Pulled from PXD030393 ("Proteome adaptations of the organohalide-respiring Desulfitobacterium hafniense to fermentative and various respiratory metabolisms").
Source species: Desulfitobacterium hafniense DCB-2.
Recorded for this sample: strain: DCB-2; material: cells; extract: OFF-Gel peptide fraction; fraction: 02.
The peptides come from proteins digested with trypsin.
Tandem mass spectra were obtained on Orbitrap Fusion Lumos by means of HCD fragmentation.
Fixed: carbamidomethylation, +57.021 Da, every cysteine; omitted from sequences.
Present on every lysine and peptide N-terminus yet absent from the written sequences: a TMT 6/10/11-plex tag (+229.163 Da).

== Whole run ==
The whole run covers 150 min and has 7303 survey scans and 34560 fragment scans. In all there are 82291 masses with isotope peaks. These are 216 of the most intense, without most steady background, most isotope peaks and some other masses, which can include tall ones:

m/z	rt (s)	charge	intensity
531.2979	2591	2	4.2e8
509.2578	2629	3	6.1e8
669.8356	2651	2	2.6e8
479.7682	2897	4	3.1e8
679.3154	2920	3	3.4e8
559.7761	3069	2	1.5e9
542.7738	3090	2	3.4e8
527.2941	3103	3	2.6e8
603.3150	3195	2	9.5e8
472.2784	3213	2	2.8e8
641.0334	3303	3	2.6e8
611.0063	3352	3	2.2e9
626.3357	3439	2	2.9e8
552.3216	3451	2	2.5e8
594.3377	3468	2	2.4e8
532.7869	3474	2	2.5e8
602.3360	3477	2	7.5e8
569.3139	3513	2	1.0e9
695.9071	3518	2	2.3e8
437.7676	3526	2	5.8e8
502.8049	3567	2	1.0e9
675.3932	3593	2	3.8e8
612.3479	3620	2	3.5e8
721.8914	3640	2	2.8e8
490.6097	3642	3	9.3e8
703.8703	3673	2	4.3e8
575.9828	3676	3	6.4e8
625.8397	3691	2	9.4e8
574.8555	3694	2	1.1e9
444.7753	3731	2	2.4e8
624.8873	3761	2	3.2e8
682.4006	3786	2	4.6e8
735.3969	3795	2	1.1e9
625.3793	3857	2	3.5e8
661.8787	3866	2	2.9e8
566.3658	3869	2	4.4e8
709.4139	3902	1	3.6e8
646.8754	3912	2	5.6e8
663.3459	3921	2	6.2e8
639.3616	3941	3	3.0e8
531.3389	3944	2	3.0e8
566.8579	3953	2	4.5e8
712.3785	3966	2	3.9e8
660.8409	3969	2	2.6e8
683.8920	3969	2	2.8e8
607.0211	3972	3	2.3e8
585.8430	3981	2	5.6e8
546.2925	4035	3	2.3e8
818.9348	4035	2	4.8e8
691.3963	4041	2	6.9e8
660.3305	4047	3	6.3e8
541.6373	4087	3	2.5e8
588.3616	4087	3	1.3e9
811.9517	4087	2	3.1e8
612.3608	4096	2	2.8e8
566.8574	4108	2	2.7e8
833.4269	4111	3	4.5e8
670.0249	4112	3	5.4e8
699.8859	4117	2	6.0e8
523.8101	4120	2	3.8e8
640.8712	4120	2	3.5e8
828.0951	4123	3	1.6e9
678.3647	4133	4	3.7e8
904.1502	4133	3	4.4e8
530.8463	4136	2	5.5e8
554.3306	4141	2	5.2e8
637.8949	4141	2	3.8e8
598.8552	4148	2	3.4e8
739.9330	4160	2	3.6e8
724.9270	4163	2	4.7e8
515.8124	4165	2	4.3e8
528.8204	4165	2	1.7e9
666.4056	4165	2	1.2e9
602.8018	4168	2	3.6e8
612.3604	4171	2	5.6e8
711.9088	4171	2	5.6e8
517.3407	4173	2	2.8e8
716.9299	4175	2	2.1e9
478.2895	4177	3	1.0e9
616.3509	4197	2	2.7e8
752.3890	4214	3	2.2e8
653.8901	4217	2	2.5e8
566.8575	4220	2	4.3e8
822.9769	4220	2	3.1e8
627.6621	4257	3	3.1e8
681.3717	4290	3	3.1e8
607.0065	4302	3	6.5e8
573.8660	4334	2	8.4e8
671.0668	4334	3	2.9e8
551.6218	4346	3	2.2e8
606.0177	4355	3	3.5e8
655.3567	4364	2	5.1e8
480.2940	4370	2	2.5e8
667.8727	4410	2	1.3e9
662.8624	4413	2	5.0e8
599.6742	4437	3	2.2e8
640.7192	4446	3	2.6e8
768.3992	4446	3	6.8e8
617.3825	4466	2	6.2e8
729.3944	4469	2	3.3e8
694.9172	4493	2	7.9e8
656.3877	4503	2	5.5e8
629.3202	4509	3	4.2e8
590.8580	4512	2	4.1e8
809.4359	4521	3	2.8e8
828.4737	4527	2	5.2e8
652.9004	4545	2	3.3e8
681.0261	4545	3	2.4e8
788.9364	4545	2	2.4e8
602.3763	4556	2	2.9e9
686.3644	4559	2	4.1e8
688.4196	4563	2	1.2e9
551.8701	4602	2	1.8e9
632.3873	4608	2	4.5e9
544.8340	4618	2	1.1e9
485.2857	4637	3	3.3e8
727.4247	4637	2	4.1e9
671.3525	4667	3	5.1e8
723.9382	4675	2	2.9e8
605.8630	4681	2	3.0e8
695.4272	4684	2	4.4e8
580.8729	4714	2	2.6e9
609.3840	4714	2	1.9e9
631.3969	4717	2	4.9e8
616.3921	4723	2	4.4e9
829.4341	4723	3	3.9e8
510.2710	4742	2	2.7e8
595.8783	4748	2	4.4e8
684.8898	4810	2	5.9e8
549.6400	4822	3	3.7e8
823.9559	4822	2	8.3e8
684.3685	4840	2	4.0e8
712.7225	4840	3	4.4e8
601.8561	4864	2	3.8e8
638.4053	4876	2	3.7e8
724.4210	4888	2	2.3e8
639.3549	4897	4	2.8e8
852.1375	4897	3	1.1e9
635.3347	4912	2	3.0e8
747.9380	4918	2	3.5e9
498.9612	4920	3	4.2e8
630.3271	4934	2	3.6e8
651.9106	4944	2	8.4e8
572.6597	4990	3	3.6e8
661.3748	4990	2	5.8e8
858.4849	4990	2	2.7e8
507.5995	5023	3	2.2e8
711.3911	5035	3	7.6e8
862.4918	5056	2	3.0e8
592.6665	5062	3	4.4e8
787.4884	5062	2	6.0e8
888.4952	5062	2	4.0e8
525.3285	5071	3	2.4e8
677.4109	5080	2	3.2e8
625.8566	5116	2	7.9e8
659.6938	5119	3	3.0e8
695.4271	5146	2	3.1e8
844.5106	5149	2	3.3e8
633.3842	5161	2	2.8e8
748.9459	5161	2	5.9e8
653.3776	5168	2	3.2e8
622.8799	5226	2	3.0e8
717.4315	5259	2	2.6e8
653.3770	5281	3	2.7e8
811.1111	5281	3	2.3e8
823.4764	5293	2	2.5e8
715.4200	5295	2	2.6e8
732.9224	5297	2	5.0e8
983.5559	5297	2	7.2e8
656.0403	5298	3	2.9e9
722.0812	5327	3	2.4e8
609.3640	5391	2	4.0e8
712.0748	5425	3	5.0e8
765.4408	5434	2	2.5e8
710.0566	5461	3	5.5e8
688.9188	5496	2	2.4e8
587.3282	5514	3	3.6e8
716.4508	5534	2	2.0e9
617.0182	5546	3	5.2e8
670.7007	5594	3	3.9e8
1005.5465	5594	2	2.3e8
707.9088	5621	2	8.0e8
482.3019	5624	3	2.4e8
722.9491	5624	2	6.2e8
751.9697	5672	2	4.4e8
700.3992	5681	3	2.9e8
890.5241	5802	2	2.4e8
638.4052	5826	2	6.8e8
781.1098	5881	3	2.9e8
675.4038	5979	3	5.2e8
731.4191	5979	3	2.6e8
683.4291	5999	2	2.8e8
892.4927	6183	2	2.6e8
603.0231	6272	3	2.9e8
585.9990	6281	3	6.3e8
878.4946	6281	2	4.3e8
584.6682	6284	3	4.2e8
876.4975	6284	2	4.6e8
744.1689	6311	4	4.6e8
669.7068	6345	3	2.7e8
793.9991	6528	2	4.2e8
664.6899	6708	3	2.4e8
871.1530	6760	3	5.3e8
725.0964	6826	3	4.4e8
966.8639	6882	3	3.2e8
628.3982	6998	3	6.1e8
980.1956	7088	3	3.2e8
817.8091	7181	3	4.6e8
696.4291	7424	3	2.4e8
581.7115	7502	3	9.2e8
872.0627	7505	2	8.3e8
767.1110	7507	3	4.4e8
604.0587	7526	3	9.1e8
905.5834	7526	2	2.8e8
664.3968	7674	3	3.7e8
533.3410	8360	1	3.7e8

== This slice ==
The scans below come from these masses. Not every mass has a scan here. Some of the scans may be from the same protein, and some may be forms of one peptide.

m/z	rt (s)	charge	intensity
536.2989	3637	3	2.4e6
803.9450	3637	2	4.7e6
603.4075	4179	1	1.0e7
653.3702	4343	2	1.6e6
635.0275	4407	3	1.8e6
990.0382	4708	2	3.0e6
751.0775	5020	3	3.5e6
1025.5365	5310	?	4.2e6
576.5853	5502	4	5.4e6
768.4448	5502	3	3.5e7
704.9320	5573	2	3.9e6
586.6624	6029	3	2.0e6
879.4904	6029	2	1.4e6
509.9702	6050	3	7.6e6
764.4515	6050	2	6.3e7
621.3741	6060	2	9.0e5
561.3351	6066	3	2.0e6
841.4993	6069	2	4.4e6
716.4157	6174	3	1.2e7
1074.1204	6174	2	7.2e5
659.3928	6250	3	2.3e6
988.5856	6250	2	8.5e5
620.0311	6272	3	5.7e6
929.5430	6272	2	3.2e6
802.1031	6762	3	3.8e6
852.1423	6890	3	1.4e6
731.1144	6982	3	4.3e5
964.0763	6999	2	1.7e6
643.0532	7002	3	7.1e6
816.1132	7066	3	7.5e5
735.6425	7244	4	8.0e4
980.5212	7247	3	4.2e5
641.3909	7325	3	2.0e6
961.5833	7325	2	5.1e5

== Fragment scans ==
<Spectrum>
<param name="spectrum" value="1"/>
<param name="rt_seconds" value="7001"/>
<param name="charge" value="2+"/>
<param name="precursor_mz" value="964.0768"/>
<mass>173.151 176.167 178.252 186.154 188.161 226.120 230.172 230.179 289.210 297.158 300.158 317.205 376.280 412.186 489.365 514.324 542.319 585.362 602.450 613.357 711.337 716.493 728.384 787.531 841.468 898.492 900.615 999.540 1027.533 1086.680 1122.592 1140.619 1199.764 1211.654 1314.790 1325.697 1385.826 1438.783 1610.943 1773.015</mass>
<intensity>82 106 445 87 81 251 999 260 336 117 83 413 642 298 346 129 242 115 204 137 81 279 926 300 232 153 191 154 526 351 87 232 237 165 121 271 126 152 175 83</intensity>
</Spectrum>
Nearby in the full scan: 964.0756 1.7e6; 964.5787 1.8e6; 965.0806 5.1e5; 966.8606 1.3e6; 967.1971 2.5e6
Annotated peaks:
mz,ion
376.280,y_1
489.365,y_2
602.450,y_3
716.493,y_4
787.531,y_5
900.615,y_6
1086.680,y_8
1199.764,y_9
1314.790,y_10
1385.826,y_11
1610.943,y_13
317.205,b_1
542.319,b_3
613.357,b_4
728.384,b_5
841.468,b_6
898.492,b_7
1027.533,b_8
1140.619,b_9
1211.654,b_10
1325.697,b_11
1438.783,b_12
289.210,a_1
514.324,a_3
585.362,a_4
999.540,a_8
226.120,int PQ
297.158,int PQA
300.158,int ADL
412.186,int PQAD
230.172,whole tag
Possible peptides: {"SPQADLGELANLIK": 0.99}
Source protein: UPF0210 protein Dhaf_1127 (Dhaf_1127, B8FZW3)

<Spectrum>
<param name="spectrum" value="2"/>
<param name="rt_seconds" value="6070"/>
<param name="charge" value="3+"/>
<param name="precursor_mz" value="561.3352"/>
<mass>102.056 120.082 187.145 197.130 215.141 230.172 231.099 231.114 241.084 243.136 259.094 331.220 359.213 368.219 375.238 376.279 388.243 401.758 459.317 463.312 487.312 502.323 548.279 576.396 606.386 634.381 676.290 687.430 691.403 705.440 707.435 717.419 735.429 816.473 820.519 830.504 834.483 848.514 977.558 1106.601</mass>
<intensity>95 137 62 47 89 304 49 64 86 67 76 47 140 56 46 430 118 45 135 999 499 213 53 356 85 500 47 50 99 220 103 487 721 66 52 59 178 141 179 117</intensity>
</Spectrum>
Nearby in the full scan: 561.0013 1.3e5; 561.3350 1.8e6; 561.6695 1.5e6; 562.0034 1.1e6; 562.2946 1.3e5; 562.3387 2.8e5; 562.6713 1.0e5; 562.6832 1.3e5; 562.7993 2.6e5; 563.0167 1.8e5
Annotated peaks:
mz,ion
376.279,y_1
463.312,y_2
576.396,y_3
705.440,y_4
834.483,y_5
331.220,b_1
388.243,b_2
487.312,b_3
634.381,b_4
735.429,b_5
848.514,b_6
977.558,b_7
1106.601,b_8
687.430,y_4-H2O
816.473,y_5-H2O
717.419,b_5-H2O
830.504,b_6-H2O
459.317,a_3
606.386,a_4
707.435,a_5
820.519,a_6
187.145,int TI-CO
197.130,int TI-H2O
215.141,int TI
231.099,int EE-CO
241.084,int EE-H2O
243.136,int IE
259.094,int EE
102.056,immonium E
120.082,immonium F
230.172,whole tag
Possible peptides: {"TGVFTIEELSK": 0.99}
Source protein: LPXTG-motif cell wall anchor domain protein (Dhaf_4303, B8FUN8)

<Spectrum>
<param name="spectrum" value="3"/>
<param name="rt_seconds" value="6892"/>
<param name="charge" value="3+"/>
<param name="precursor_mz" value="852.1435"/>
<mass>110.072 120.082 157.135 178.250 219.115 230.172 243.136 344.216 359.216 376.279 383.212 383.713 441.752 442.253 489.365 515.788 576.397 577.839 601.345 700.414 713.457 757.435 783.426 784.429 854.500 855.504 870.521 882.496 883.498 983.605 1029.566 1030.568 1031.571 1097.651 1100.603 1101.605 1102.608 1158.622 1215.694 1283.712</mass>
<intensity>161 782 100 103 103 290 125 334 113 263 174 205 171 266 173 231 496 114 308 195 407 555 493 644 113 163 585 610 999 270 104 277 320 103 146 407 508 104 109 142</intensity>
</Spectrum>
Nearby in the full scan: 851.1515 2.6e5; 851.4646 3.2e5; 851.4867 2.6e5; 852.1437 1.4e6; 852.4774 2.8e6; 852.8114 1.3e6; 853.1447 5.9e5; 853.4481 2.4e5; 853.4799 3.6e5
Annotated peaks:
mz,ion
376.279,y_1
489.365,y_2
576.397,y_3
713.457,y_4
1158.622,y_8
359.216,b_1
601.345,b_3
700.414,b_4
757.435,b_5
870.521,b_6
983.605,b_7
1097.651,b_8
1283.712,b_10
110.072,immonium H
230.172,whole tag
Possible peptides: {"ELEVGLLNGEIDCAVHSLK": 0.99}
Source protein: Porphobilinogen deaminase (hemC, B8G2M2)

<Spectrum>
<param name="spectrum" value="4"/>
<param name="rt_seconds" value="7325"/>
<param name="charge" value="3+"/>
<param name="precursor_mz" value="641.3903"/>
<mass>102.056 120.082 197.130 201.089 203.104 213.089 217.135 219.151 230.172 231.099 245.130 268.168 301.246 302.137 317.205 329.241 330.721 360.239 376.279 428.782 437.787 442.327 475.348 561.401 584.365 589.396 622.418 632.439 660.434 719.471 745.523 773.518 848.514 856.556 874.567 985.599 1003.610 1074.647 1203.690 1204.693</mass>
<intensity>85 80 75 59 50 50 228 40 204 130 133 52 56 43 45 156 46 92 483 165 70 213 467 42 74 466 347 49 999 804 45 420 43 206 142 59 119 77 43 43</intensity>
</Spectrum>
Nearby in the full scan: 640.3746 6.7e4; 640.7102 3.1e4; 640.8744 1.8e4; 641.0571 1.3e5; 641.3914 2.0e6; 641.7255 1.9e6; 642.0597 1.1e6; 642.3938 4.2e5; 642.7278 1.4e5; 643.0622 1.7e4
Annotated peaks:
mz,ion
376.279,y_1
475.348,y_2
622.418,y_3
719.471,y_4
360.239,y_4++
848.514,y_5
329.241,b_1
442.327,b_2
589.396,b_3
660.434,b_4
773.518,b_5
874.567,b_6
1003.610,b_7
1074.647,b_8
1203.690,b_9
856.556,b_6-H2O
985.599,b_7-H2O
301.246,a_1
561.401,a_3
632.439,a_4
745.523,a_5
201.089,int EA
203.104,int TE-CO
213.089,int TE-H2O
217.135,int PF-CO
231.099,int TE
245.130,int PF
302.137,int TEA
102.056,immonium E
120.082,immonium F
230.172,whole tag
1204.693,b_9 13C
Possible peptides: {"VLFAITEAEPFVK": 0.99}
Source protein: Glycogen synthase (glgA, B8G1G3)

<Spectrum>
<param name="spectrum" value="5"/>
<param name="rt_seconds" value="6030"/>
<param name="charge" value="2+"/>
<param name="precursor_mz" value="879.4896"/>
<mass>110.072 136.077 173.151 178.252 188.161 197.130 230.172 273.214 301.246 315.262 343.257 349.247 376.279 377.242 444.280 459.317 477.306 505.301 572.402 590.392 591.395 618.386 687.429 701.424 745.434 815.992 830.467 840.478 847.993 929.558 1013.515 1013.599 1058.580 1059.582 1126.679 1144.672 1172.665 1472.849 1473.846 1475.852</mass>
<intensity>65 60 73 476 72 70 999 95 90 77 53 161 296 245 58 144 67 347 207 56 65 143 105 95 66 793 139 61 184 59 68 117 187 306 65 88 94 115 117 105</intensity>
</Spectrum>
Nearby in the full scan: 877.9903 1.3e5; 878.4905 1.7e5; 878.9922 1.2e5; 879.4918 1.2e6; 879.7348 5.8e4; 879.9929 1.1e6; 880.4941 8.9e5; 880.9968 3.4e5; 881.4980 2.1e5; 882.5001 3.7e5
Annotated peaks:
mz,ion
376.279,y_1
377.242,b_1
505.301,b_2
618.386,b_3
459.317,y_2-CH4SO
701.424,b_4-CH4SO
349.247,a_1
477.306,a_2
590.392,a_3
230.172,whole tag
Possible peptides: {"FQLM(ox)EIDIM(ox)K": 0.90}
Source protein: Uncharacterized protein (Dhaf_2778, B8FX83)

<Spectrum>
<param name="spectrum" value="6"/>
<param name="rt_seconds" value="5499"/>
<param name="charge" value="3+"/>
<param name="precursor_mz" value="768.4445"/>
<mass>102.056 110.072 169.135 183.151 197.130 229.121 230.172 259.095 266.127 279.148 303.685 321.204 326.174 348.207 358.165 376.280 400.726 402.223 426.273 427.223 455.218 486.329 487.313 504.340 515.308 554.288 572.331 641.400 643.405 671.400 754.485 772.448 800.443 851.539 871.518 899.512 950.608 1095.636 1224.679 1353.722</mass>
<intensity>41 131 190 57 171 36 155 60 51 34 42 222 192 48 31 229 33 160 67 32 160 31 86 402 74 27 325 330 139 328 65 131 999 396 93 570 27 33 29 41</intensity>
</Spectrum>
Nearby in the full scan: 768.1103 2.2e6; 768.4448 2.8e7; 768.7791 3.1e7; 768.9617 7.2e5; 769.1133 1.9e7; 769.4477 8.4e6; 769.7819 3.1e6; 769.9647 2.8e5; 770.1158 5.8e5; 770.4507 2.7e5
Annotated peaks:
mz,ion
376.280,y_1
504.340,y_2
641.400,y_3
321.204,y_3++
754.485,y_4
851.539,y_5
426.273,y_5++
950.608,y_6
402.223,b_2
515.308,b_3
572.331,b_4
671.400,b_5
800.443,b_6
899.512,b_7
1095.636,b_9
1224.679,b_10
1353.722,b_11
486.329,y_2-H2O
487.313,a_3
643.405,a_5
772.448,a_6
871.518,a_7
169.135,int VP-CO
197.130,int VP
229.121,int DL
259.095,int EE
266.127,int HQ
326.174,int EVP
348.207,int PIH
358.165,int VEE
455.218,int PVEE
554.288,int PVEEV
102.056,immonium E
110.072,immonium H
230.172,whole tag
Possible peptides: {"GDLGVEVPVEEVPIHQK": 0.99}
Source protein: Pyruvate kinase (Dhaf_2755, B8FWG8)

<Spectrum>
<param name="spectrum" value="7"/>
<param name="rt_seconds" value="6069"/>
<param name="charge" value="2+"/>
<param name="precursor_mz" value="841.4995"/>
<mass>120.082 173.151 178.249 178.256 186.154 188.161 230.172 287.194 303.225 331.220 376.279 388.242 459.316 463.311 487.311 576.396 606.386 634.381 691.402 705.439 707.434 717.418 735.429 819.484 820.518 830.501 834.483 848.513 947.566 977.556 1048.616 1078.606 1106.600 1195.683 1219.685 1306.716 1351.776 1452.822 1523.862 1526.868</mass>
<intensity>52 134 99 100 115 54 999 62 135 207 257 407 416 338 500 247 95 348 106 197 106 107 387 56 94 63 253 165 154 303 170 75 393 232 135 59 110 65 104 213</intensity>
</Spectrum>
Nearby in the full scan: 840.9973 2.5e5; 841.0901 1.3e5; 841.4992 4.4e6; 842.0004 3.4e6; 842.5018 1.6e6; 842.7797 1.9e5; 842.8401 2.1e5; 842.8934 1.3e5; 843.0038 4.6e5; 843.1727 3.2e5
Same neutral mass as scan 2, in a different charge state and at about the same time. The peaks in common include scan 2's b_6, b_7, b_8, y_1, y_2, y_3, y_4 and y_5.
Annotated peaks:
mz,ion
376.279,y_1
463.311,y_2
576.396,y_3
705.439,y_4
834.483,y_5
947.566,y_6
1048.616,y_7
1195.683,y_8
1351.776,y_10
331.220,b_1
388.242,b_2
487.311,b_3
634.381,b_4
735.429,b_5
848.513,b_6
977.556,b_7
1106.600,b_8
1219.685,b_9
1306.716,b_10
717.418,b_5-H2O
830.501,b_6-H2O
303.225,a_1
459.316,a_3
606.386,a_4
707.434,a_5
820.518,a_6
1078.606,a_8
120.082,immonium F
230.172,whole tag
Possible peptides: {"TGVFTIEELSK": 0.99}
Source protein: LPXTG-motif cell wall anchor domain protein (Dhaf_4303, B8FUN8)

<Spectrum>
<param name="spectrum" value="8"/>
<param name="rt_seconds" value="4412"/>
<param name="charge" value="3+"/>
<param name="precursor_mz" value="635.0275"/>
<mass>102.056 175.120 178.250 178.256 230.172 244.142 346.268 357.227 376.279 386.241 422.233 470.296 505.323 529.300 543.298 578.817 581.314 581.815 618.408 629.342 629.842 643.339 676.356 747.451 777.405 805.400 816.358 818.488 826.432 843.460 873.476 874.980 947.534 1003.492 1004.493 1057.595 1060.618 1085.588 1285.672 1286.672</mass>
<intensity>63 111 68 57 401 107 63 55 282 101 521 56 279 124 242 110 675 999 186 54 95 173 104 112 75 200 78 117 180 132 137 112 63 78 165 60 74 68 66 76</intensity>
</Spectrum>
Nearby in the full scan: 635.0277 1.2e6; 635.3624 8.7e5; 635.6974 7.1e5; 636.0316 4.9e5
Annotated peaks:
mz,ion
376.279,y_1
505.323,y_2
618.408,y_3
747.451,y_4
818.488,y_5
947.534,y_6
1060.618,y_7
843.460,b_6
422.233,b_6++
1085.588,b_8
543.298,b_8++
578.817,b_9++
1285.672,b_10
643.339,b_10++
470.296,b_2-NH3
826.432,b_6-NH3
1057.595,a_8
102.056,immonium E
230.172,whole tag
1286.672,b_10 13C
Possible peptides: {"TRPSGDIEAELEK": 0.99}
Source protein: ABC transporter related (Dhaf_4922, B8G0I0)

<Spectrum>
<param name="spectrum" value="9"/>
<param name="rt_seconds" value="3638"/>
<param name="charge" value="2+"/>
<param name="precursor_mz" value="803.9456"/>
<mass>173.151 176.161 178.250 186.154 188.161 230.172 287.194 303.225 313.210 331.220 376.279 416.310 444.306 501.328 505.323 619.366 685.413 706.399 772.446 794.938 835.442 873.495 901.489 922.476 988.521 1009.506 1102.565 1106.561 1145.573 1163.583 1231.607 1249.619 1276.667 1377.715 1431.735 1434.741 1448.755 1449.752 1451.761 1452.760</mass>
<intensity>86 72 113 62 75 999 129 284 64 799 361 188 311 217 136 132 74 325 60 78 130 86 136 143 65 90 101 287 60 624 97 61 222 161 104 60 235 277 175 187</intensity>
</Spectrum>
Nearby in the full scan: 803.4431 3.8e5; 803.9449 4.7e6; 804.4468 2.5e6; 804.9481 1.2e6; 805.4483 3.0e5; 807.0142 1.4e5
Annotated peaks:
mz,ion
376.279,y_1
505.323,y_2
619.366,y_3
706.399,y_4
835.442,y_5
922.476,y_6
1009.506,y_7
1106.561,y_8
1163.583,y_9
1276.667,y_10
331.220,b_1
444.306,b_2
501.328,b_3
685.413,b_5
772.446,b_6
901.489,b_7
988.521,b_8
1102.565,b_9
1231.607,b_10
1145.573,y_9-H2O
303.225,a_1
416.310,a_2
873.495,a_7
794.938,prec-H2O++
230.172,whole tag
Possible peptides: {"TIGPSSESNEK": 0.99}
Source protein: Pyruvate kinase (Dhaf_2755, B8FWG8)

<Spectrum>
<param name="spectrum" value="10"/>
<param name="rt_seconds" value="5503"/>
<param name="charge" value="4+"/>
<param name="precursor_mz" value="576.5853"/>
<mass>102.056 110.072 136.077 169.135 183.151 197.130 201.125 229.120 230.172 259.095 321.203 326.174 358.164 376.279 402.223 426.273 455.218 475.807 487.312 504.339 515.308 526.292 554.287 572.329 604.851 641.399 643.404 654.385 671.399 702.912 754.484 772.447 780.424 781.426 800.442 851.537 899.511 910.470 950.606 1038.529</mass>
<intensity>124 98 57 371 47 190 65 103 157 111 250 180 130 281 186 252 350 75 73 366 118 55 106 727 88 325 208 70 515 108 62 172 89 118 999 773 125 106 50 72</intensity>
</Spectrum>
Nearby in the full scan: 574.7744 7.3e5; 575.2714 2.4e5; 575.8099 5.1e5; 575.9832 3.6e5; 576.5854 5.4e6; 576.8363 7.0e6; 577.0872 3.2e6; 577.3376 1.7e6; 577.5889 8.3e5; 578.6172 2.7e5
The same neutral mass as scan 6, at another charge and at about the same time. Shared peaks include scan 6's y_1, y_2, y_3, y_3++, y_4, y_5, y_5++ and y_6.
Annotated peaks:
mz,ion
376.279,y_1
504.339,y_2
641.399,y_3
321.203,y_3++
754.484,y_4
851.537,y_5
426.273,y_5++
950.606,y_6
475.807,y_6++
604.851,y_8++
654.385,y_9++
702.912,y_10++
402.223,b_2
515.308,b_3
572.329,b_4
671.399,b_5
800.442,b_6
899.511,b_7
487.312,a_3
643.404,a_5
772.447,a_6
169.135,int VP-CO
197.130,int VP
201.125,int DL-CO
229.120,int DL
259.095,int EE
326.174,int EVP
358.164,int VEE
455.218,int PVEE
554.287,int PVEEV
102.056,immonium E
110.072,immonium H
230.172,whole tag
Possible peptides: {"GDLGVEVPVEEVPIHQK": 0.99}
Source protein: Pyruvate kinase (Dhaf_2755, B8FWG8)

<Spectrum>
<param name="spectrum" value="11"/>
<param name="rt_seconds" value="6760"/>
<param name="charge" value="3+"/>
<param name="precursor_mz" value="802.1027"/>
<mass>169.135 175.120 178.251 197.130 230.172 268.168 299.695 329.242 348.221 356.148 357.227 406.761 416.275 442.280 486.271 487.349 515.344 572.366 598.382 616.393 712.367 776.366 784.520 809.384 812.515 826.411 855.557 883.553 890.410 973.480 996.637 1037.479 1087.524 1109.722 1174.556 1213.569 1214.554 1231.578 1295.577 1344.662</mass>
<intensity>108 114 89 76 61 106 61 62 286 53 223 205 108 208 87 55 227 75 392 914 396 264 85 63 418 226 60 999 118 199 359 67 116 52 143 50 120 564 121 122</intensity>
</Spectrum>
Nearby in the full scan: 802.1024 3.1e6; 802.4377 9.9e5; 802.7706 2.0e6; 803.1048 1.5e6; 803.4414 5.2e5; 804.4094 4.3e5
Annotated peaks:
mz,ion
175.120,y_1
776.366,y_6
890.410,y_7
1037.479,y_8
1295.577,y_11
329.242,b_1
416.275,b_2
515.344,b_3
616.393,b_4
812.515,b_6
883.553,b_7
996.637,b_8
1109.722,b_9
357.227,y_3-CH4SO
486.271,y_4-CH4SO
712.367,y_6-CH4SO
826.411,y_7-CH4SO
973.480,y_8-CH4SO
1087.524,y_9-CH4SO
1174.556,y_10-CH4SO
1231.578,y_11-CH4SO
1344.662,y_12-CH4SO
598.382,b_4-H2O
487.349,a_3
784.520,a_6
855.557,a_7
169.135,int PV-CO
197.130,int PV
268.168,int PVA
356.148,int PEE
230.172,whole tag
Possible peptides: {"VSVTPVALLGSNFNPEEM(ox)VR": 0.99}
Source protein: UPF0210 protein Dhaf_1127 (Dhaf_1127, B8FZW3)

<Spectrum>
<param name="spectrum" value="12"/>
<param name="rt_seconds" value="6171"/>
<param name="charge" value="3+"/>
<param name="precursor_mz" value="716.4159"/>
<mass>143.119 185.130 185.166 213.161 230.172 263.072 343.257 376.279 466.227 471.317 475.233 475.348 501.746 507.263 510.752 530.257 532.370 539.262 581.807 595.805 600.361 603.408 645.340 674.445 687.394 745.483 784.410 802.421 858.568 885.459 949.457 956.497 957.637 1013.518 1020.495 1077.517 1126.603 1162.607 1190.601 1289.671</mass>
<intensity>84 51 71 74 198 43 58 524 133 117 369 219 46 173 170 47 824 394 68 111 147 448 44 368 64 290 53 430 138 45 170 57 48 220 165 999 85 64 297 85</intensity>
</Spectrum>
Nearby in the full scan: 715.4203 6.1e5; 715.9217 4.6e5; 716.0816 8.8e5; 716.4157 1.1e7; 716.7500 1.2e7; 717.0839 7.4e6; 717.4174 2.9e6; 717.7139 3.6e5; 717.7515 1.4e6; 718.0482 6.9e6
Annotated peaks:
mz,ion
376.279,y_1
475.348,y_2
532.370,y_3
603.408,y_4
674.445,y_5
745.483,y_6
858.568,y_7
957.637,y_8
343.257,b_1
471.317,b_2
600.361,b_3
687.394,b_4
802.421,b_5
949.457,b_6
1020.495,b_7
1077.517,b_8
1190.601,b_9
1289.671,b_10
784.410,b_5-H2O
885.459,b_6-CH4SO
956.497,b_7-CH4SO
1013.518,b_8-CH4SO
1126.603,b_9-CH4SO
1162.607,a_9
185.130,int LA
185.166,int IV-CO
213.161,int IV
263.072,int DM(ox)
230.172,whole tag
Possible peptides: {"LQESDM(ox)AGIVLAAAGVK": 0.99}
Source protein: Porphobilinogen deaminase (hemC, B8G2M2)

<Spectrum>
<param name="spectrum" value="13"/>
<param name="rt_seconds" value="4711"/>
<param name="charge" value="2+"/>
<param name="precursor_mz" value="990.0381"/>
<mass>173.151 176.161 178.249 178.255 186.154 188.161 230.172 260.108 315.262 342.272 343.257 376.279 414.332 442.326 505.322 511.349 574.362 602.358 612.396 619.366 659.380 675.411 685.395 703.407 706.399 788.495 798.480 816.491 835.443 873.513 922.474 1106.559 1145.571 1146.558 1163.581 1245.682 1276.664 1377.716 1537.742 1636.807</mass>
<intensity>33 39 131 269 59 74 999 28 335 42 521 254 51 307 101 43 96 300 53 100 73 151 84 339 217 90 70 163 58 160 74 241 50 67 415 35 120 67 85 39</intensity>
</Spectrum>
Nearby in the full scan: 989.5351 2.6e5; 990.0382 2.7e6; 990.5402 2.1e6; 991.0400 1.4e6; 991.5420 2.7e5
Relative to scan 9, the neutral mass is about 372.18 Da heavier. The peaks in common include scan 9's y_2, y_3, y_4, y_5, y_6, y_8, y_9 and y_10. Moved by the same mass: that scan's b_1 to 703.407 (b_4 here), b_2 to 816.491 (b_5 here), b_3 to 873.513 (b_6 here).
Annotated peaks:
mz,ion
376.279,y_1
505.322,y_2
619.366,y_3
706.399,y_4
835.443,y_5
922.474,y_6
1106.559,y_8
1163.581,y_9
1276.664,y_10
1377.716,y_11
1537.742,y_12
1636.807,y_13
343.257,b_1
442.326,b_2
602.358,b_3
703.407,b_4
816.491,b_5
873.513,b_6
1145.571,y_9-H2O
1146.558,y_9-NH3
685.395,b_4-H2O
798.480,b_5-H2O
315.262,a_1
414.332,a_2
574.362,a_3
675.411,a_4
788.495,a_5
260.108,int VC
230.172,whole tag
Possible peptides: {"IVCTIGPSSESNEK": 0.99}
Source protein: Pyruvate kinase (Dhaf_2755, B8FWG8)

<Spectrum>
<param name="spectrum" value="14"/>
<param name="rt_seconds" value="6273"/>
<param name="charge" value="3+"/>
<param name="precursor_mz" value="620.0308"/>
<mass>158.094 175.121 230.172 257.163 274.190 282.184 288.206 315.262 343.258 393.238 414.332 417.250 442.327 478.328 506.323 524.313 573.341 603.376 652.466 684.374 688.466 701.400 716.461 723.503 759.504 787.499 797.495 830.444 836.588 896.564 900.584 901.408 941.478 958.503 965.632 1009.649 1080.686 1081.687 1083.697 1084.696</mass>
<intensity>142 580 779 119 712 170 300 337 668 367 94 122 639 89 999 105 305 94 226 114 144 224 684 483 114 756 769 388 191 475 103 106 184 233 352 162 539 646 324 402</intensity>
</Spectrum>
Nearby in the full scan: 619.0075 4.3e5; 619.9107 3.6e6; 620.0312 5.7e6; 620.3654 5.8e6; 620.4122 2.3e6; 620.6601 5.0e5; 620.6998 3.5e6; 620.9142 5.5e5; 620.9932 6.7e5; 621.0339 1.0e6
Annotated peaks:
mz,ion
175.121,y_1
288.206,y_2
417.250,y_3
573.341,y_5
701.400,y_6
830.444,y_7
958.503,y_8
393.238,b_1
506.323,b_2
603.376,b_3
716.461,b_4
787.499,b_5
900.584,b_6
158.094,y_1-NH3
684.374,y_6-NH3
941.478,y_8-NH3
478.328,a_2
688.466,a_4
759.504,a_5
282.184,int PLA
230.172,whole tag
Possible peptides: {"YLPLALQEQGVEIR": 0.99}
Source protein: Glycogen synthase (glgA, B8G1G3)

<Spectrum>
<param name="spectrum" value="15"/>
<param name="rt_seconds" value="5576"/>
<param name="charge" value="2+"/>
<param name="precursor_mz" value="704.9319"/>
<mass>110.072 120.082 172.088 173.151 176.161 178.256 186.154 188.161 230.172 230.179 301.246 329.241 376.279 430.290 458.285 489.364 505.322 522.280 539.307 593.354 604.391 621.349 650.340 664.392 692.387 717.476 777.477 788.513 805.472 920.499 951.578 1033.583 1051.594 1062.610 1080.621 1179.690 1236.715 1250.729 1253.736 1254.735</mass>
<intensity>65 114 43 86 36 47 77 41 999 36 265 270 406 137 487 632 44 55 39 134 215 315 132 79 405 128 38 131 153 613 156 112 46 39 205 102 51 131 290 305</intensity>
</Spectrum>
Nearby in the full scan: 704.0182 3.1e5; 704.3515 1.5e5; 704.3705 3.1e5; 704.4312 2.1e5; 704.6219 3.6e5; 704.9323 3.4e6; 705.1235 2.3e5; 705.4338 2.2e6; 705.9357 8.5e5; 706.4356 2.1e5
Annotated peaks:
mz,ion
376.279,y_1
489.364,y_2
604.391,y_3
717.476,y_4
788.513,y_5
951.578,y_6
1080.621,y_7
329.241,b_1
458.285,b_2
621.349,b_3
692.387,b_4
805.472,b_5
920.499,b_6
1033.583,b_7
1062.610,y_7-H2O
301.246,a_1
430.290,a_2
593.354,a_3
664.392,a_4
777.477,a_5
230.172,whole tag
Possible peptides: {"VEYAIDLK": 0.99}
Source protein: LPXTG-motif cell wall anchor domain protein (Dhaf_4303, B8FUN8)

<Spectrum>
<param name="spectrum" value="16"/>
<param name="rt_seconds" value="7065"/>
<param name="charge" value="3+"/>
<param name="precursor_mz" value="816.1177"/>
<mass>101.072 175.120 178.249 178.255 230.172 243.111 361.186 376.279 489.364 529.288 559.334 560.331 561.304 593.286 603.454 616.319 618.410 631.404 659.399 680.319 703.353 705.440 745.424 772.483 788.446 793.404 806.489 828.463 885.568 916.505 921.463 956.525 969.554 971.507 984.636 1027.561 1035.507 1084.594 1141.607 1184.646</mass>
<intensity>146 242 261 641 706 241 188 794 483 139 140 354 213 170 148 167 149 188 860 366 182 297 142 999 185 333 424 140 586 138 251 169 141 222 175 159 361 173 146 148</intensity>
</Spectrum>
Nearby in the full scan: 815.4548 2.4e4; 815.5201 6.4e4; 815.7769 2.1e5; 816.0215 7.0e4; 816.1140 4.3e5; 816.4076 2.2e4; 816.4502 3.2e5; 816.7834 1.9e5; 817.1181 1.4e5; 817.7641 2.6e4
Annotated peaks:
mz,ion
175.120,y_1
361.186,y_3
561.304,y_5
745.424,y_7
560.331,b_4
659.399,b_5
772.483,b_6
885.568,b_7
984.636,b_8
828.463,y_8-CH4SO
956.525,y_9-CH4SO
1027.561,y_10-CH4SO
1141.607,y_11-CH4SO
631.404,a_5
101.072,immonium Q
230.172,whole tag
Possible peptides: {"AGTTVLLVEQNAQM(ox)ALSIADR": 0.90}
Source protein: ABC transporter related (Dhaf_4922, B8G0I0)
Probably mixed in: M(ox)TDSIQNLLSQYTSEIK (3+), giving y_1 376.279, y_2 489.364, b_3 593.286, y_3 618.410, b_4 680.319, y_4 705.440, b_5 793.404, y_5 806.489, b_6 921.463, y_6 969.554, b_7 1035.507, y_8 1184.646

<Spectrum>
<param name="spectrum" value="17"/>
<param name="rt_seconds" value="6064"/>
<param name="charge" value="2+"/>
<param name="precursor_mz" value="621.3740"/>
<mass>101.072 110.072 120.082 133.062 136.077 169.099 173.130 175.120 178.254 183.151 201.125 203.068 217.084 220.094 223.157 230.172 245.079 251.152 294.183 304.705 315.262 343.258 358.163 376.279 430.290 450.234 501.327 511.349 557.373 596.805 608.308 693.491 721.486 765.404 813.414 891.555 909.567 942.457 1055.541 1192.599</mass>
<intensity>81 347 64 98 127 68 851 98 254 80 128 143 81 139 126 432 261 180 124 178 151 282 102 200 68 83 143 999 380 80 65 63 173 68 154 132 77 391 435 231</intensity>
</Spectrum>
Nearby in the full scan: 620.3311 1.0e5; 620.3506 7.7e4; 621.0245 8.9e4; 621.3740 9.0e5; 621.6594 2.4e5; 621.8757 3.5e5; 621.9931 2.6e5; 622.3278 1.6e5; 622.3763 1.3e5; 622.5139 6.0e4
Annotated peaks:
mz,ion
133.062,y_1
220.094,y_2
343.258,b_1
511.349,b_3
721.486,b_5
909.567,b_7
203.068,y_2-NH3
891.555,b_7-H2O
315.262,a_1
693.491,a_5
230.172,whole tag
Possible peptides: {"IPAPITSLSN": 0.99}
Source protein: UPF0210 protein Dhaf_1127 (Dhaf_1127, B8FZW3)

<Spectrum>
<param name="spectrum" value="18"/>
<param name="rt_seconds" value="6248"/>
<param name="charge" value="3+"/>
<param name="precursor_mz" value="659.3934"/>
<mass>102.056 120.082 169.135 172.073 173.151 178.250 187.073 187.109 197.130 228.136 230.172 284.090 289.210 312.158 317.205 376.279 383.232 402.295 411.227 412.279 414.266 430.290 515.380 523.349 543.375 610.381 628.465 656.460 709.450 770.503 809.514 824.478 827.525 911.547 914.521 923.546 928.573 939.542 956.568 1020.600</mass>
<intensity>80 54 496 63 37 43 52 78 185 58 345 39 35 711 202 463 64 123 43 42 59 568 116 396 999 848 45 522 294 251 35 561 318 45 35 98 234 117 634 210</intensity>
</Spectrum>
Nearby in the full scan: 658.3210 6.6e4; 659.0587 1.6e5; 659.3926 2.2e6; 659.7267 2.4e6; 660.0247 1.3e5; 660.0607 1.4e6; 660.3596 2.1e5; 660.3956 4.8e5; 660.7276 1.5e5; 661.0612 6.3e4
Annotated peaks:
mz,ion
376.279,y_1
523.349,y_2
610.381,y_3
709.450,y_4
824.478,y_5
923.546,y_6
1020.600,y_7
317.205,b_1
430.290,b_2
543.375,b_3
656.460,b_4
770.503,b_5
827.525,b_6
956.568,b_7
412.279,b_2-H2O
809.514,b_6-H2O
939.542,b_7-NH3
289.210,a_1
402.295,a_2
515.380,a_3
628.465,a_4
928.573,a_7
169.135,int PV-CO
172.073,int NG
187.073,int GE
187.109,int VS
197.130,int PV
228.136,int IN
312.158,int PVD
411.227,int PVDV
102.056,immonium E
120.082,immonium F
230.172,whole tag
Possible peptides: {"SIIINGEPVDVSFK": 0.99}
Source protein: LPXTG-motif cell wall anchor domain protein (Dhaf_4303, B8FUN8)

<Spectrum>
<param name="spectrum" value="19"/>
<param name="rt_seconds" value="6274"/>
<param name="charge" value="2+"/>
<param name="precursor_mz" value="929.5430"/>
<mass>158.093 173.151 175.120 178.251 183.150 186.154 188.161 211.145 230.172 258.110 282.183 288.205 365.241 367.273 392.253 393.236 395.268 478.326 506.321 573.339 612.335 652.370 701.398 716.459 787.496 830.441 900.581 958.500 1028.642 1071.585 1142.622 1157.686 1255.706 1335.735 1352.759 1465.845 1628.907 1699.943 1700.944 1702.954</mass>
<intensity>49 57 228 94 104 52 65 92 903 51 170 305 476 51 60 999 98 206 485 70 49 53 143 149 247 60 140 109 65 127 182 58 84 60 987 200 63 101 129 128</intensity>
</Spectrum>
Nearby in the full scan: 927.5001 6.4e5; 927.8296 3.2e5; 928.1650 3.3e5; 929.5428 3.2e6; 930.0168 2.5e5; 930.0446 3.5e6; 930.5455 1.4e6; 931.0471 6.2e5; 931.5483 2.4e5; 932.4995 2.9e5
Same neutral mass as scan 14, in a different charge state and at about the same time. Recurring here: that scan's b_5, b_6, y_1, y_2, y_5, y_6, y_7 and y_8.
Annotated peaks:
mz,ion
175.120,y_1
288.205,y_2
573.339,y_5
701.398,y_6
830.441,y_7
958.500,y_8
1071.585,y_9
1142.622,y_10
1255.706,y_11
1352.759,y_12
1465.845,y_13
393.236,b_1
506.321,b_2
716.459,b_4
787.496,b_5
900.581,b_6
1028.642,b_7
1157.686,b_8
158.093,y_1-NH3
1335.735,y_12-NH3
365.241,a_1
478.326,a_2
183.150,int LP-CO
211.145,int LP
258.110,int QE
282.183,int PLA
395.268,int LPLA
652.370,int PLALQE
230.172,whole tag
Possible peptides: {"YLPLALQEQGVEIR": 0.99}
Source protein: Glycogen synthase (glgA, B8G1G3)

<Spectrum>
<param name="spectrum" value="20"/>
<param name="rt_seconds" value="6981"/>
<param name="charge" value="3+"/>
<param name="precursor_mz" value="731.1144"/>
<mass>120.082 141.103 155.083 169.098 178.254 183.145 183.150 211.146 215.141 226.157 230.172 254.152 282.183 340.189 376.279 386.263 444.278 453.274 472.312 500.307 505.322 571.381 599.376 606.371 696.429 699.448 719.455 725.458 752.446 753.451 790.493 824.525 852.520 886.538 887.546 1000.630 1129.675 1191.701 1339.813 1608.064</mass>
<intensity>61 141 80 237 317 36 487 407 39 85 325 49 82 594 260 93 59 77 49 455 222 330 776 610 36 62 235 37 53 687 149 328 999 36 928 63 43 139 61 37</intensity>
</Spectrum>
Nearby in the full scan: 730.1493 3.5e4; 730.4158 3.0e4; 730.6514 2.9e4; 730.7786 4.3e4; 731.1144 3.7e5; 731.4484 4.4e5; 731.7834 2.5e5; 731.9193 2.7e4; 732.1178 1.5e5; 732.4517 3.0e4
Annotated peaks:
mz,ion
376.279,y_1
505.322,y_2
606.371,y_3
719.455,y_4
790.493,y_5
887.546,y_6
444.278,y_6++
1000.630,y_7
1129.675,y_8
1339.813,y_10
386.263,b_2
500.307,b_3
599.376,b_4
696.429,b_5
753.451,b_6
852.520,b_7
1191.701,b_10
472.312,a_3
571.381,a_4
725.458,a_6
824.525,a_7
141.103,int PA-CO
155.083,int PG
169.098,int PA
183.150,int PI-CO
211.146,int PI
215.141,int IT
254.152,int VPG
282.183,int LPA
340.189,int PIQ(deam)
453.274,int PIQ(deam)L
230.172,whole tag
Possible peptides: {"GVNVPGVPIQ(deam)LPAITEK": 0.99}
Source protein: Pyruvate kinase (Dhaf_2755, B8FWG8)

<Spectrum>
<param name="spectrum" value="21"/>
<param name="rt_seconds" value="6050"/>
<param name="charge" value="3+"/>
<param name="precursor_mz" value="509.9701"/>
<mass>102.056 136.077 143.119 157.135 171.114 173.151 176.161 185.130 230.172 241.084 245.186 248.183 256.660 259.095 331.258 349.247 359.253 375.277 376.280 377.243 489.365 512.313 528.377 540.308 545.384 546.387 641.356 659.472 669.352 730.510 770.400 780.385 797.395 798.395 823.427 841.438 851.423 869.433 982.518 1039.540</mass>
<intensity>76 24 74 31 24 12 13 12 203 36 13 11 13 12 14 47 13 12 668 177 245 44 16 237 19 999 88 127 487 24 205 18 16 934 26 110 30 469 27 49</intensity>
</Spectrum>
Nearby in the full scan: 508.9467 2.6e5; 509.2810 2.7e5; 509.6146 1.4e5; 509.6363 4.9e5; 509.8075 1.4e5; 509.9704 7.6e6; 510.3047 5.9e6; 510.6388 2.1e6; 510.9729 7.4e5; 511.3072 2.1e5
Annotated peaks:
mz,ion
376.280,y_1
489.365,y_2
245.186,y_2++
546.387,y_3
659.472,y_4
730.510,y_5
377.243,b_1
540.308,b_2
669.352,b_3
798.395,b_4
869.433,b_5
982.518,b_6
1039.540,b_7
359.253,y_1-NH3
528.377,y_3-H2O
780.385,b_4-H2O
851.423,b_5-H2O
349.247,a_1
512.313,a_2
641.356,a_3
770.400,a_4
841.438,a_5
143.119,int LG-CO
157.135,int AL-CO
171.114,int LG
185.130,int AL
241.084,int EE-H2O
259.095,int EE
102.056,immonium E
136.077,immonium Y
230.172,whole tag
Possible peptides: {"FYEEALGLK": 0.99}
Source protein: Glyoxalase/bleomycin resistance protein/dioxygenase (Dhaf_4885, B8G0E3)

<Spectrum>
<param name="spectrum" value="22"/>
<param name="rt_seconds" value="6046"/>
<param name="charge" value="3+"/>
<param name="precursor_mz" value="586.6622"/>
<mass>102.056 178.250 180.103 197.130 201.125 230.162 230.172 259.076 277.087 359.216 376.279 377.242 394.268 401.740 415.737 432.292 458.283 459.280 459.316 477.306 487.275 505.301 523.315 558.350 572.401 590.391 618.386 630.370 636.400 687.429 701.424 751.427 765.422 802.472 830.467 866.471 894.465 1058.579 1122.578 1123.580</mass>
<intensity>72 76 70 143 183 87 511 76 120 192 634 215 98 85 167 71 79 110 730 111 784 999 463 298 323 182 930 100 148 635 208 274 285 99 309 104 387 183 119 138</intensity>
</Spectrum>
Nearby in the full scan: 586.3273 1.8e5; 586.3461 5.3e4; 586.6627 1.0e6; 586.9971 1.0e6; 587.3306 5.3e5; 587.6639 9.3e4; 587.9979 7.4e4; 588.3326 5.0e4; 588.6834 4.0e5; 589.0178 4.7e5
The same neutral mass as scan 5, in a different charge state and at about the same time. Recurring here: that scan's b_1, b_2, b_3 and y_1.
Annotated peaks:
mz,ion
376.279,y_1
523.315,y_2
636.400,y_3
751.427,y_4
377.242,b_1
505.301,b_2
618.386,b_3
765.422,b_4
894.465,b_5
1122.578,b_7
459.316,y_2-CH4SO
572.401,y_3-CH4SO
687.429,y_4-CH4SO
701.424,b_4-CH4SO
830.467,b_5-CH4SO
1058.579,b_7-CH4SO
477.306,a_2
590.391,a_3
866.471,a_5
259.076,int M(ox)E-H2O
277.087,int M(ox)E
102.056,immonium E
230.172,whole tag
1123.580,b_7 13C
Possible peptides: {"FQLM(ox)EIDIM(ox)K": 0.99}
Source protein: Uncharacterized protein (Dhaf_2778, B8FX83)

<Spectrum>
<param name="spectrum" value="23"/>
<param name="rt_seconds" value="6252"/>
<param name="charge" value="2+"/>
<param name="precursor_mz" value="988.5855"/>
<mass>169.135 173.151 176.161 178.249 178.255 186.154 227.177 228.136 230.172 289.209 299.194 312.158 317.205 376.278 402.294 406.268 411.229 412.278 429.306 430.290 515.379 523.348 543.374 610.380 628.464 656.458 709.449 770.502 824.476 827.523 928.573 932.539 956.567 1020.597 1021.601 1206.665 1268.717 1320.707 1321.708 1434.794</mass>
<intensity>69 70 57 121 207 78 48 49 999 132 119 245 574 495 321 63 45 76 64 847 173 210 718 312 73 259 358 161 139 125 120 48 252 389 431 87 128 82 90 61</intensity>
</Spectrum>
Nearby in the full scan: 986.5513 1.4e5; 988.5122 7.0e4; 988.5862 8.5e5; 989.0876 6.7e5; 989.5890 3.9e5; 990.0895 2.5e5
Same neutral mass as scan 18, in a different charge state and at about the same time. The peaks in common include scan 18's b_6, b_7, y_1, y_2, y_3, y_4, y_5 and y_7.
Annotated peaks:
mz,ion
376.278,y_1
523.348,y_2
610.380,y_3
709.449,y_4
824.476,y_5
1020.597,y_7
1206.665,y_9
1320.707,y_10
317.205,b_1
430.290,b_2
543.374,b_3
656.458,b_4
770.502,b_5
827.523,b_6
956.567,b_7
412.278,b_2-H2O
289.209,a_1
402.294,a_2
515.379,a_3
628.464,a_4
928.573,a_7
227.177,int II
228.136,int IN
312.158,int PVD
411.229,int PVDV
230.172,whole tag
1021.601,y_7 13C
1321.708,y_10 13C
Possible peptides: {"SIIINGEPVDVSFK": 0.99}
Source protein: LPXTG-motif cell wall anchor domain protein (Dhaf_4303, B8FUN8)

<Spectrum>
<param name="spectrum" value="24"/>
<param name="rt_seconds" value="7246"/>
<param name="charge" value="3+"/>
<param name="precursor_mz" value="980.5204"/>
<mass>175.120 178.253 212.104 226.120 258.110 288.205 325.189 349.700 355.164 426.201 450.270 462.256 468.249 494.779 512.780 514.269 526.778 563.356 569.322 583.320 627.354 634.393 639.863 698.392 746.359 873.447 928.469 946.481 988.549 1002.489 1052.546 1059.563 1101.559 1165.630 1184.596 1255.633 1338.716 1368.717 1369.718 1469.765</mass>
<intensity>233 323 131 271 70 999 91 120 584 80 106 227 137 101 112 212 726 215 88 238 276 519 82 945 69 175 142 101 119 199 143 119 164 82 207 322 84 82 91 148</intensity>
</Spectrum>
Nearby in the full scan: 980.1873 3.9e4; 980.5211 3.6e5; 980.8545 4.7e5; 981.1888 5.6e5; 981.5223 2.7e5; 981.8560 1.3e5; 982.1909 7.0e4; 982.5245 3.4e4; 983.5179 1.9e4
Annotated peaks:
mz,ion
175.120,y_1
288.205,y_2
873.447,y_7
1002.489,y_8
1101.559,y_9
514.269,b_2
627.354,b_3
698.392,b_4
349.700,b_4++
462.256,b_6++
1052.546,b_7
526.778,b_7++
1165.630,b_8
583.320,b_8++
639.863,b_9++
1184.596,y_10-CH4SO
1255.633,y_11-CH4SO
1368.717,y_12-CH4SO
1469.765,y_13-CH4SO
450.270,b_2-CH4SO
563.356,b_3-CH4SO
634.393,b_4-CH4SO
988.549,b_7-CH4SO
226.120,int PQ
258.110,int QE
355.164,int PQE
426.201,int APQE
468.249,int PQEI
1369.718,y_12-CH4SO 13C
Possible peptides: {"M(ox)HLAPQEILQTIAM(ox)VENENLDIR": 0.99}
Source protein: UPF0210 protein Dhaf_1127 (Dhaf_1127, B8FZW3)

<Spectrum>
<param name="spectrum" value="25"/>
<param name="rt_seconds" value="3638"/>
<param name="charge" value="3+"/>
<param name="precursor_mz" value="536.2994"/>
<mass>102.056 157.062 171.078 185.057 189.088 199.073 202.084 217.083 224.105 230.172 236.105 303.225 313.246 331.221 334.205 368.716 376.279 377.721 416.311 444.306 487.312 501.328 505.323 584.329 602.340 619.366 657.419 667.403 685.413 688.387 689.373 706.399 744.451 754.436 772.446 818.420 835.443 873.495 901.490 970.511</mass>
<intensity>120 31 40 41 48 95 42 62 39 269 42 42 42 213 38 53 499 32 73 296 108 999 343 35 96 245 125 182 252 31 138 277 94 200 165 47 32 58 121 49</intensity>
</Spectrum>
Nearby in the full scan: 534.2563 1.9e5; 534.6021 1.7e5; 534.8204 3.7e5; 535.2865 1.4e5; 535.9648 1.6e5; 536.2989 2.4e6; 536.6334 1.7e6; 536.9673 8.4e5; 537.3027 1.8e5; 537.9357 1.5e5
Same neutral mass as scan 9, at another charge and at about the same time. Recurring here: scan 9's b_5, b_6, b_7, y_1, y_2, y_3, y_4 and y_5.
Annotated peaks:
mz,ion
376.279,y_1
505.323,y_2
619.366,y_3
706.399,y_4
835.443,y_5
331.221,b_1
444.306,b_2
501.328,b_3
685.413,b_5
772.446,b_6
901.490,b_7
487.312,y_2-H2O
602.340,y_3-NH3
688.387,y_4-H2O
689.373,y_4-NH3
818.420,y_5-NH3
667.403,b_5-H2O
754.436,b_6-H2O
970.511,b_8-H2O
303.225,a_1
416.311,a_2
657.419,a_5
744.451,a_6
873.495,a_7
189.088,int SE-CO
199.073,int SE-H2O
202.084,int SN
217.083,int SE
102.056,immonium E
230.172,whole tag
Possible peptides: {"TIGPSSESNEK": 0.99}
Source protein: Pyruvate kinase (Dhaf_2755, B8FWG8)

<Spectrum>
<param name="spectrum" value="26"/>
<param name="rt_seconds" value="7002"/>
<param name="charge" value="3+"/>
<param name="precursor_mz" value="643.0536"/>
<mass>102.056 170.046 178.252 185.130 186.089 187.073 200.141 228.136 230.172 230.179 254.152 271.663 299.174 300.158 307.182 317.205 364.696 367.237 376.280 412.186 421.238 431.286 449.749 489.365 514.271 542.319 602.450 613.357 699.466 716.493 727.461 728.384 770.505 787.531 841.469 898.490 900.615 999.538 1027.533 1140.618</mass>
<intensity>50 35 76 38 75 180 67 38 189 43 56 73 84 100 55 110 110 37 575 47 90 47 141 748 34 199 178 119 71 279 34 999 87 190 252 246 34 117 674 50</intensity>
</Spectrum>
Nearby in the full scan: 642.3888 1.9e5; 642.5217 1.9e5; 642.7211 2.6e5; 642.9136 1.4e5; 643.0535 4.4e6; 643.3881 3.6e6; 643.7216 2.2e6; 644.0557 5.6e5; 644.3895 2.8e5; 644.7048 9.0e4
The same neutral mass as scan 1, in a different charge state and at about the same time. Recurring here: that scan's b_8, b_9, y_1, y_2, y_3, y_4, y_5 and y_6.
Annotated peaks:
mz,ion
376.280,y_1
489.365,y_2
602.450,y_3
716.493,y_4
787.531,y_5
900.615,y_6
317.205,b_1
542.319,b_3
613.357,b_4
728.384,b_5
841.469,b_6
898.490,b_7
1027.533,b_8
1140.618,b_9
699.466,y_4-NH3
770.505,y_5-NH3
999.538,a_8
185.130,int LA
186.089,int AN
187.073,int AD
200.141,int NL-CO
228.136,int NL
299.174,int LAN
300.158,int ADL
412.186,int PQAD
102.056,immonium E
230.172,whole tag
Possible peptides: {"SPQADLGELANLIK": 0.99}
Source protein: UPF0210 protein Dhaf_1127 (Dhaf_1127, B8FZW3)

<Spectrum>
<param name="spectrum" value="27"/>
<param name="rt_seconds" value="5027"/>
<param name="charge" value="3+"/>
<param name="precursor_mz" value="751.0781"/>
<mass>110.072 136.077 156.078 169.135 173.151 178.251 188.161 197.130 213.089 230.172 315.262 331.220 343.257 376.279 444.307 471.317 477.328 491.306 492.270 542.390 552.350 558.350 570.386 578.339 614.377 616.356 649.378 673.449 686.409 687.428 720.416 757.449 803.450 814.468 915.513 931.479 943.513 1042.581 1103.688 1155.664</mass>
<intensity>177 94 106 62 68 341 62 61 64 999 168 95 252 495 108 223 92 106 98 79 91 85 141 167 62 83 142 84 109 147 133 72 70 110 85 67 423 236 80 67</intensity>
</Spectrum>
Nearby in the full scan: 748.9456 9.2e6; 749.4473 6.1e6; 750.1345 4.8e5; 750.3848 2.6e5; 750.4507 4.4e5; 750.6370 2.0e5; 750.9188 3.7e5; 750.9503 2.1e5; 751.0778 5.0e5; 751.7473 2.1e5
Annotated peaks:
mz,ion
376.279,y_1
491.306,y_2
578.339,y_3
649.378,y_4
720.416,y_5
331.220,b_1
444.307,b_2
558.350,b_3
686.409,b_4
757.449,b_5
814.468,b_6
943.513,b_7
1042.581,b_8
1155.664,b_9
803.450,y_6-CH4SO
915.513,a_7
230.172,whole tag
Possible peptides: {"TLNQAGEVITQM(ox)AASDK": 0.99}
Source protein: Uncharacterized protein (Dhaf_2778, B8FX83)

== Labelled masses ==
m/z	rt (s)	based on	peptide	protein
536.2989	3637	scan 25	TIGPSSESNEK	Pyruvate kinase (B8FWG8)
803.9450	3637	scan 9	TIGPSSESNEK	Pyruvate kinase (B8FWG8)
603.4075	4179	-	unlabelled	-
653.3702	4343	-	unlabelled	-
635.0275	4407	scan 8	TRPSGDIEAELEK	ABC transporter related (B8G0I0)
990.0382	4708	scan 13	IVCTIGPSSESNEK	Pyruvate kinase (B8FWG8)
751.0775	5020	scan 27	TLNQAGEVITQM(ox)AASDK	Uncharacterized protein (B8FX83)
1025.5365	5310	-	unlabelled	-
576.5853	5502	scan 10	GDLGVEVPVEEVPIHQK	Pyruvate kinase (B8FWG8)
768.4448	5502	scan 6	GDLGVEVPVEEVPIHQK	Pyruvate kinase (B8FWG8)
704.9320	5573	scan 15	VEYAIDLK	LPXTG-motif cell wall anchor domain protein (B8FUN8)
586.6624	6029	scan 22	FQLM(ox)EIDIM(ox)K	Uncharacterized protein (B8FX83)
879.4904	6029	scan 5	FQLM(ox)EIDIM(ox)K	Uncharacterized protein (B8FX83)
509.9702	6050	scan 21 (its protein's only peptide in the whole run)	FYEEALGLK	Glyoxalase/bleomycin resistance protein/dioxygenase (B8G0E3) (rests on one peptide)
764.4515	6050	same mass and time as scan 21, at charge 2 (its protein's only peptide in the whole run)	FYEEALGLK	Glyoxalase/bleomycin resistance protein/dioxygenase (B8G0E3) (rests on one peptide)
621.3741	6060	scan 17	IPAPITSLSN	UPF0210 protein Dhaf_1127 (B8FZW3)
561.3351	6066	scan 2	TGVFTIEELSK	LPXTG-motif cell wall anchor domain protein (B8FUN8)
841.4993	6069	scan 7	TGVFTIEELSK	LPXTG-motif cell wall anchor domain protein (B8FUN8)
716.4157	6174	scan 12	LQESDM(ox)AGIVLAAAGVK	hemC
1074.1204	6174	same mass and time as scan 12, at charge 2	LQESDM(ox)AGIVLAAAGVK	hemC
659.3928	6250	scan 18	SIIINGEPVDVSFK	LPXTG-motif cell wall anchor domain protein (B8FUN8)
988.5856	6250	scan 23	SIIINGEPVDVSFK	LPXTG-motif cell wall anchor domain protein (B8FUN8)
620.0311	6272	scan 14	YLPLALQEQGVEIR	glgA
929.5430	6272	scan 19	YLPLALQEQGVEIR	glgA
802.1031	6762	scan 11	VSVTPVALLGSNFNPEEM(ox)VR	UPF0210 protein Dhaf_1127 (B8FZW3)
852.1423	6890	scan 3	ELEVGLLNGEIDCAVHSLK	hemC
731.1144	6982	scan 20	GVNVPGVPIQ(deam)LPAITEK	Pyruvate kinase (B8FWG8)
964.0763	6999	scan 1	SPQADLGELANLIK	UPF0210 protein Dhaf_1127 (B8FZW3)
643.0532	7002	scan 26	SPQADLGELANLIK	UPF0210 protein Dhaf_1127 (B8FZW3)
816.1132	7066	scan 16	AGTTVLLVEQNAQM(ox)ALSIADR	ABC transporter related (B8G0I0)
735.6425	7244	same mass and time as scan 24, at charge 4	M(ox)HLAPQEILQTIAM(ox)VENENLDIR	UPF0210 protein Dhaf_1127 (B8FZW3)
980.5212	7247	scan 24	M(ox)HLAPQEILQTIAM(ox)VENENLDIR	UPF0210 protein Dhaf_1127 (B8FZW3)
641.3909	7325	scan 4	VLFAITEAEPFVK	glgA
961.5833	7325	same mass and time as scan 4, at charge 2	VLFAITEAEPFVK	glgA

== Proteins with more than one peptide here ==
- Scans 1, 11, 17, 24 and 26: 4 peptides of UPF0210 protein Dhaf_1127 (Dhaf_1127, B8FZW3). These scans cover residues 3-25, 79-98, 234-247 and 446-455 of its 455 residues.
- Scans 2, 7, 15, 18 and 23: 3 peptides of LPXTG-motif cell wall anchor domain protein (Dhaf_4303, B8FUN8). These scans cover residues 1563-1570, 1741-1754 and 1822-1832 of its 2122 residues.
- Scans 3 and 12: 2 peptides of Porphobilinogen deaminase (hemC, B8G2M2). These scans cover residues 63-81 and 157-173 of its 308 residues.
- Scans 4, 14 and 19: 2 peptides of Glycogen synthase (glgA, B8G1G3). These scans cover residues 3-15 and 25-38 of its 467 residues.
- Scans 5, 22 and 27: 2 peptides of Uncharacterized protein (Dhaf_2778, B8FX83). These scans cover residues 241-250 and 254-270 of its 417 residues.
- Scans 6, 9, 10, 13, 20 and 25: 4 peptides of Pyruvate kinase (Dhaf_2755, B8FWG8). These scans cover residues 6-19, 156-172 and 243-259 of its 577 residues.
- Scans 8 and 16: 2 peptides of ABC transporter related (Dhaf_4922, B8G0I0). These scans cover residues 103-115 and 182-202 of its 233 residues.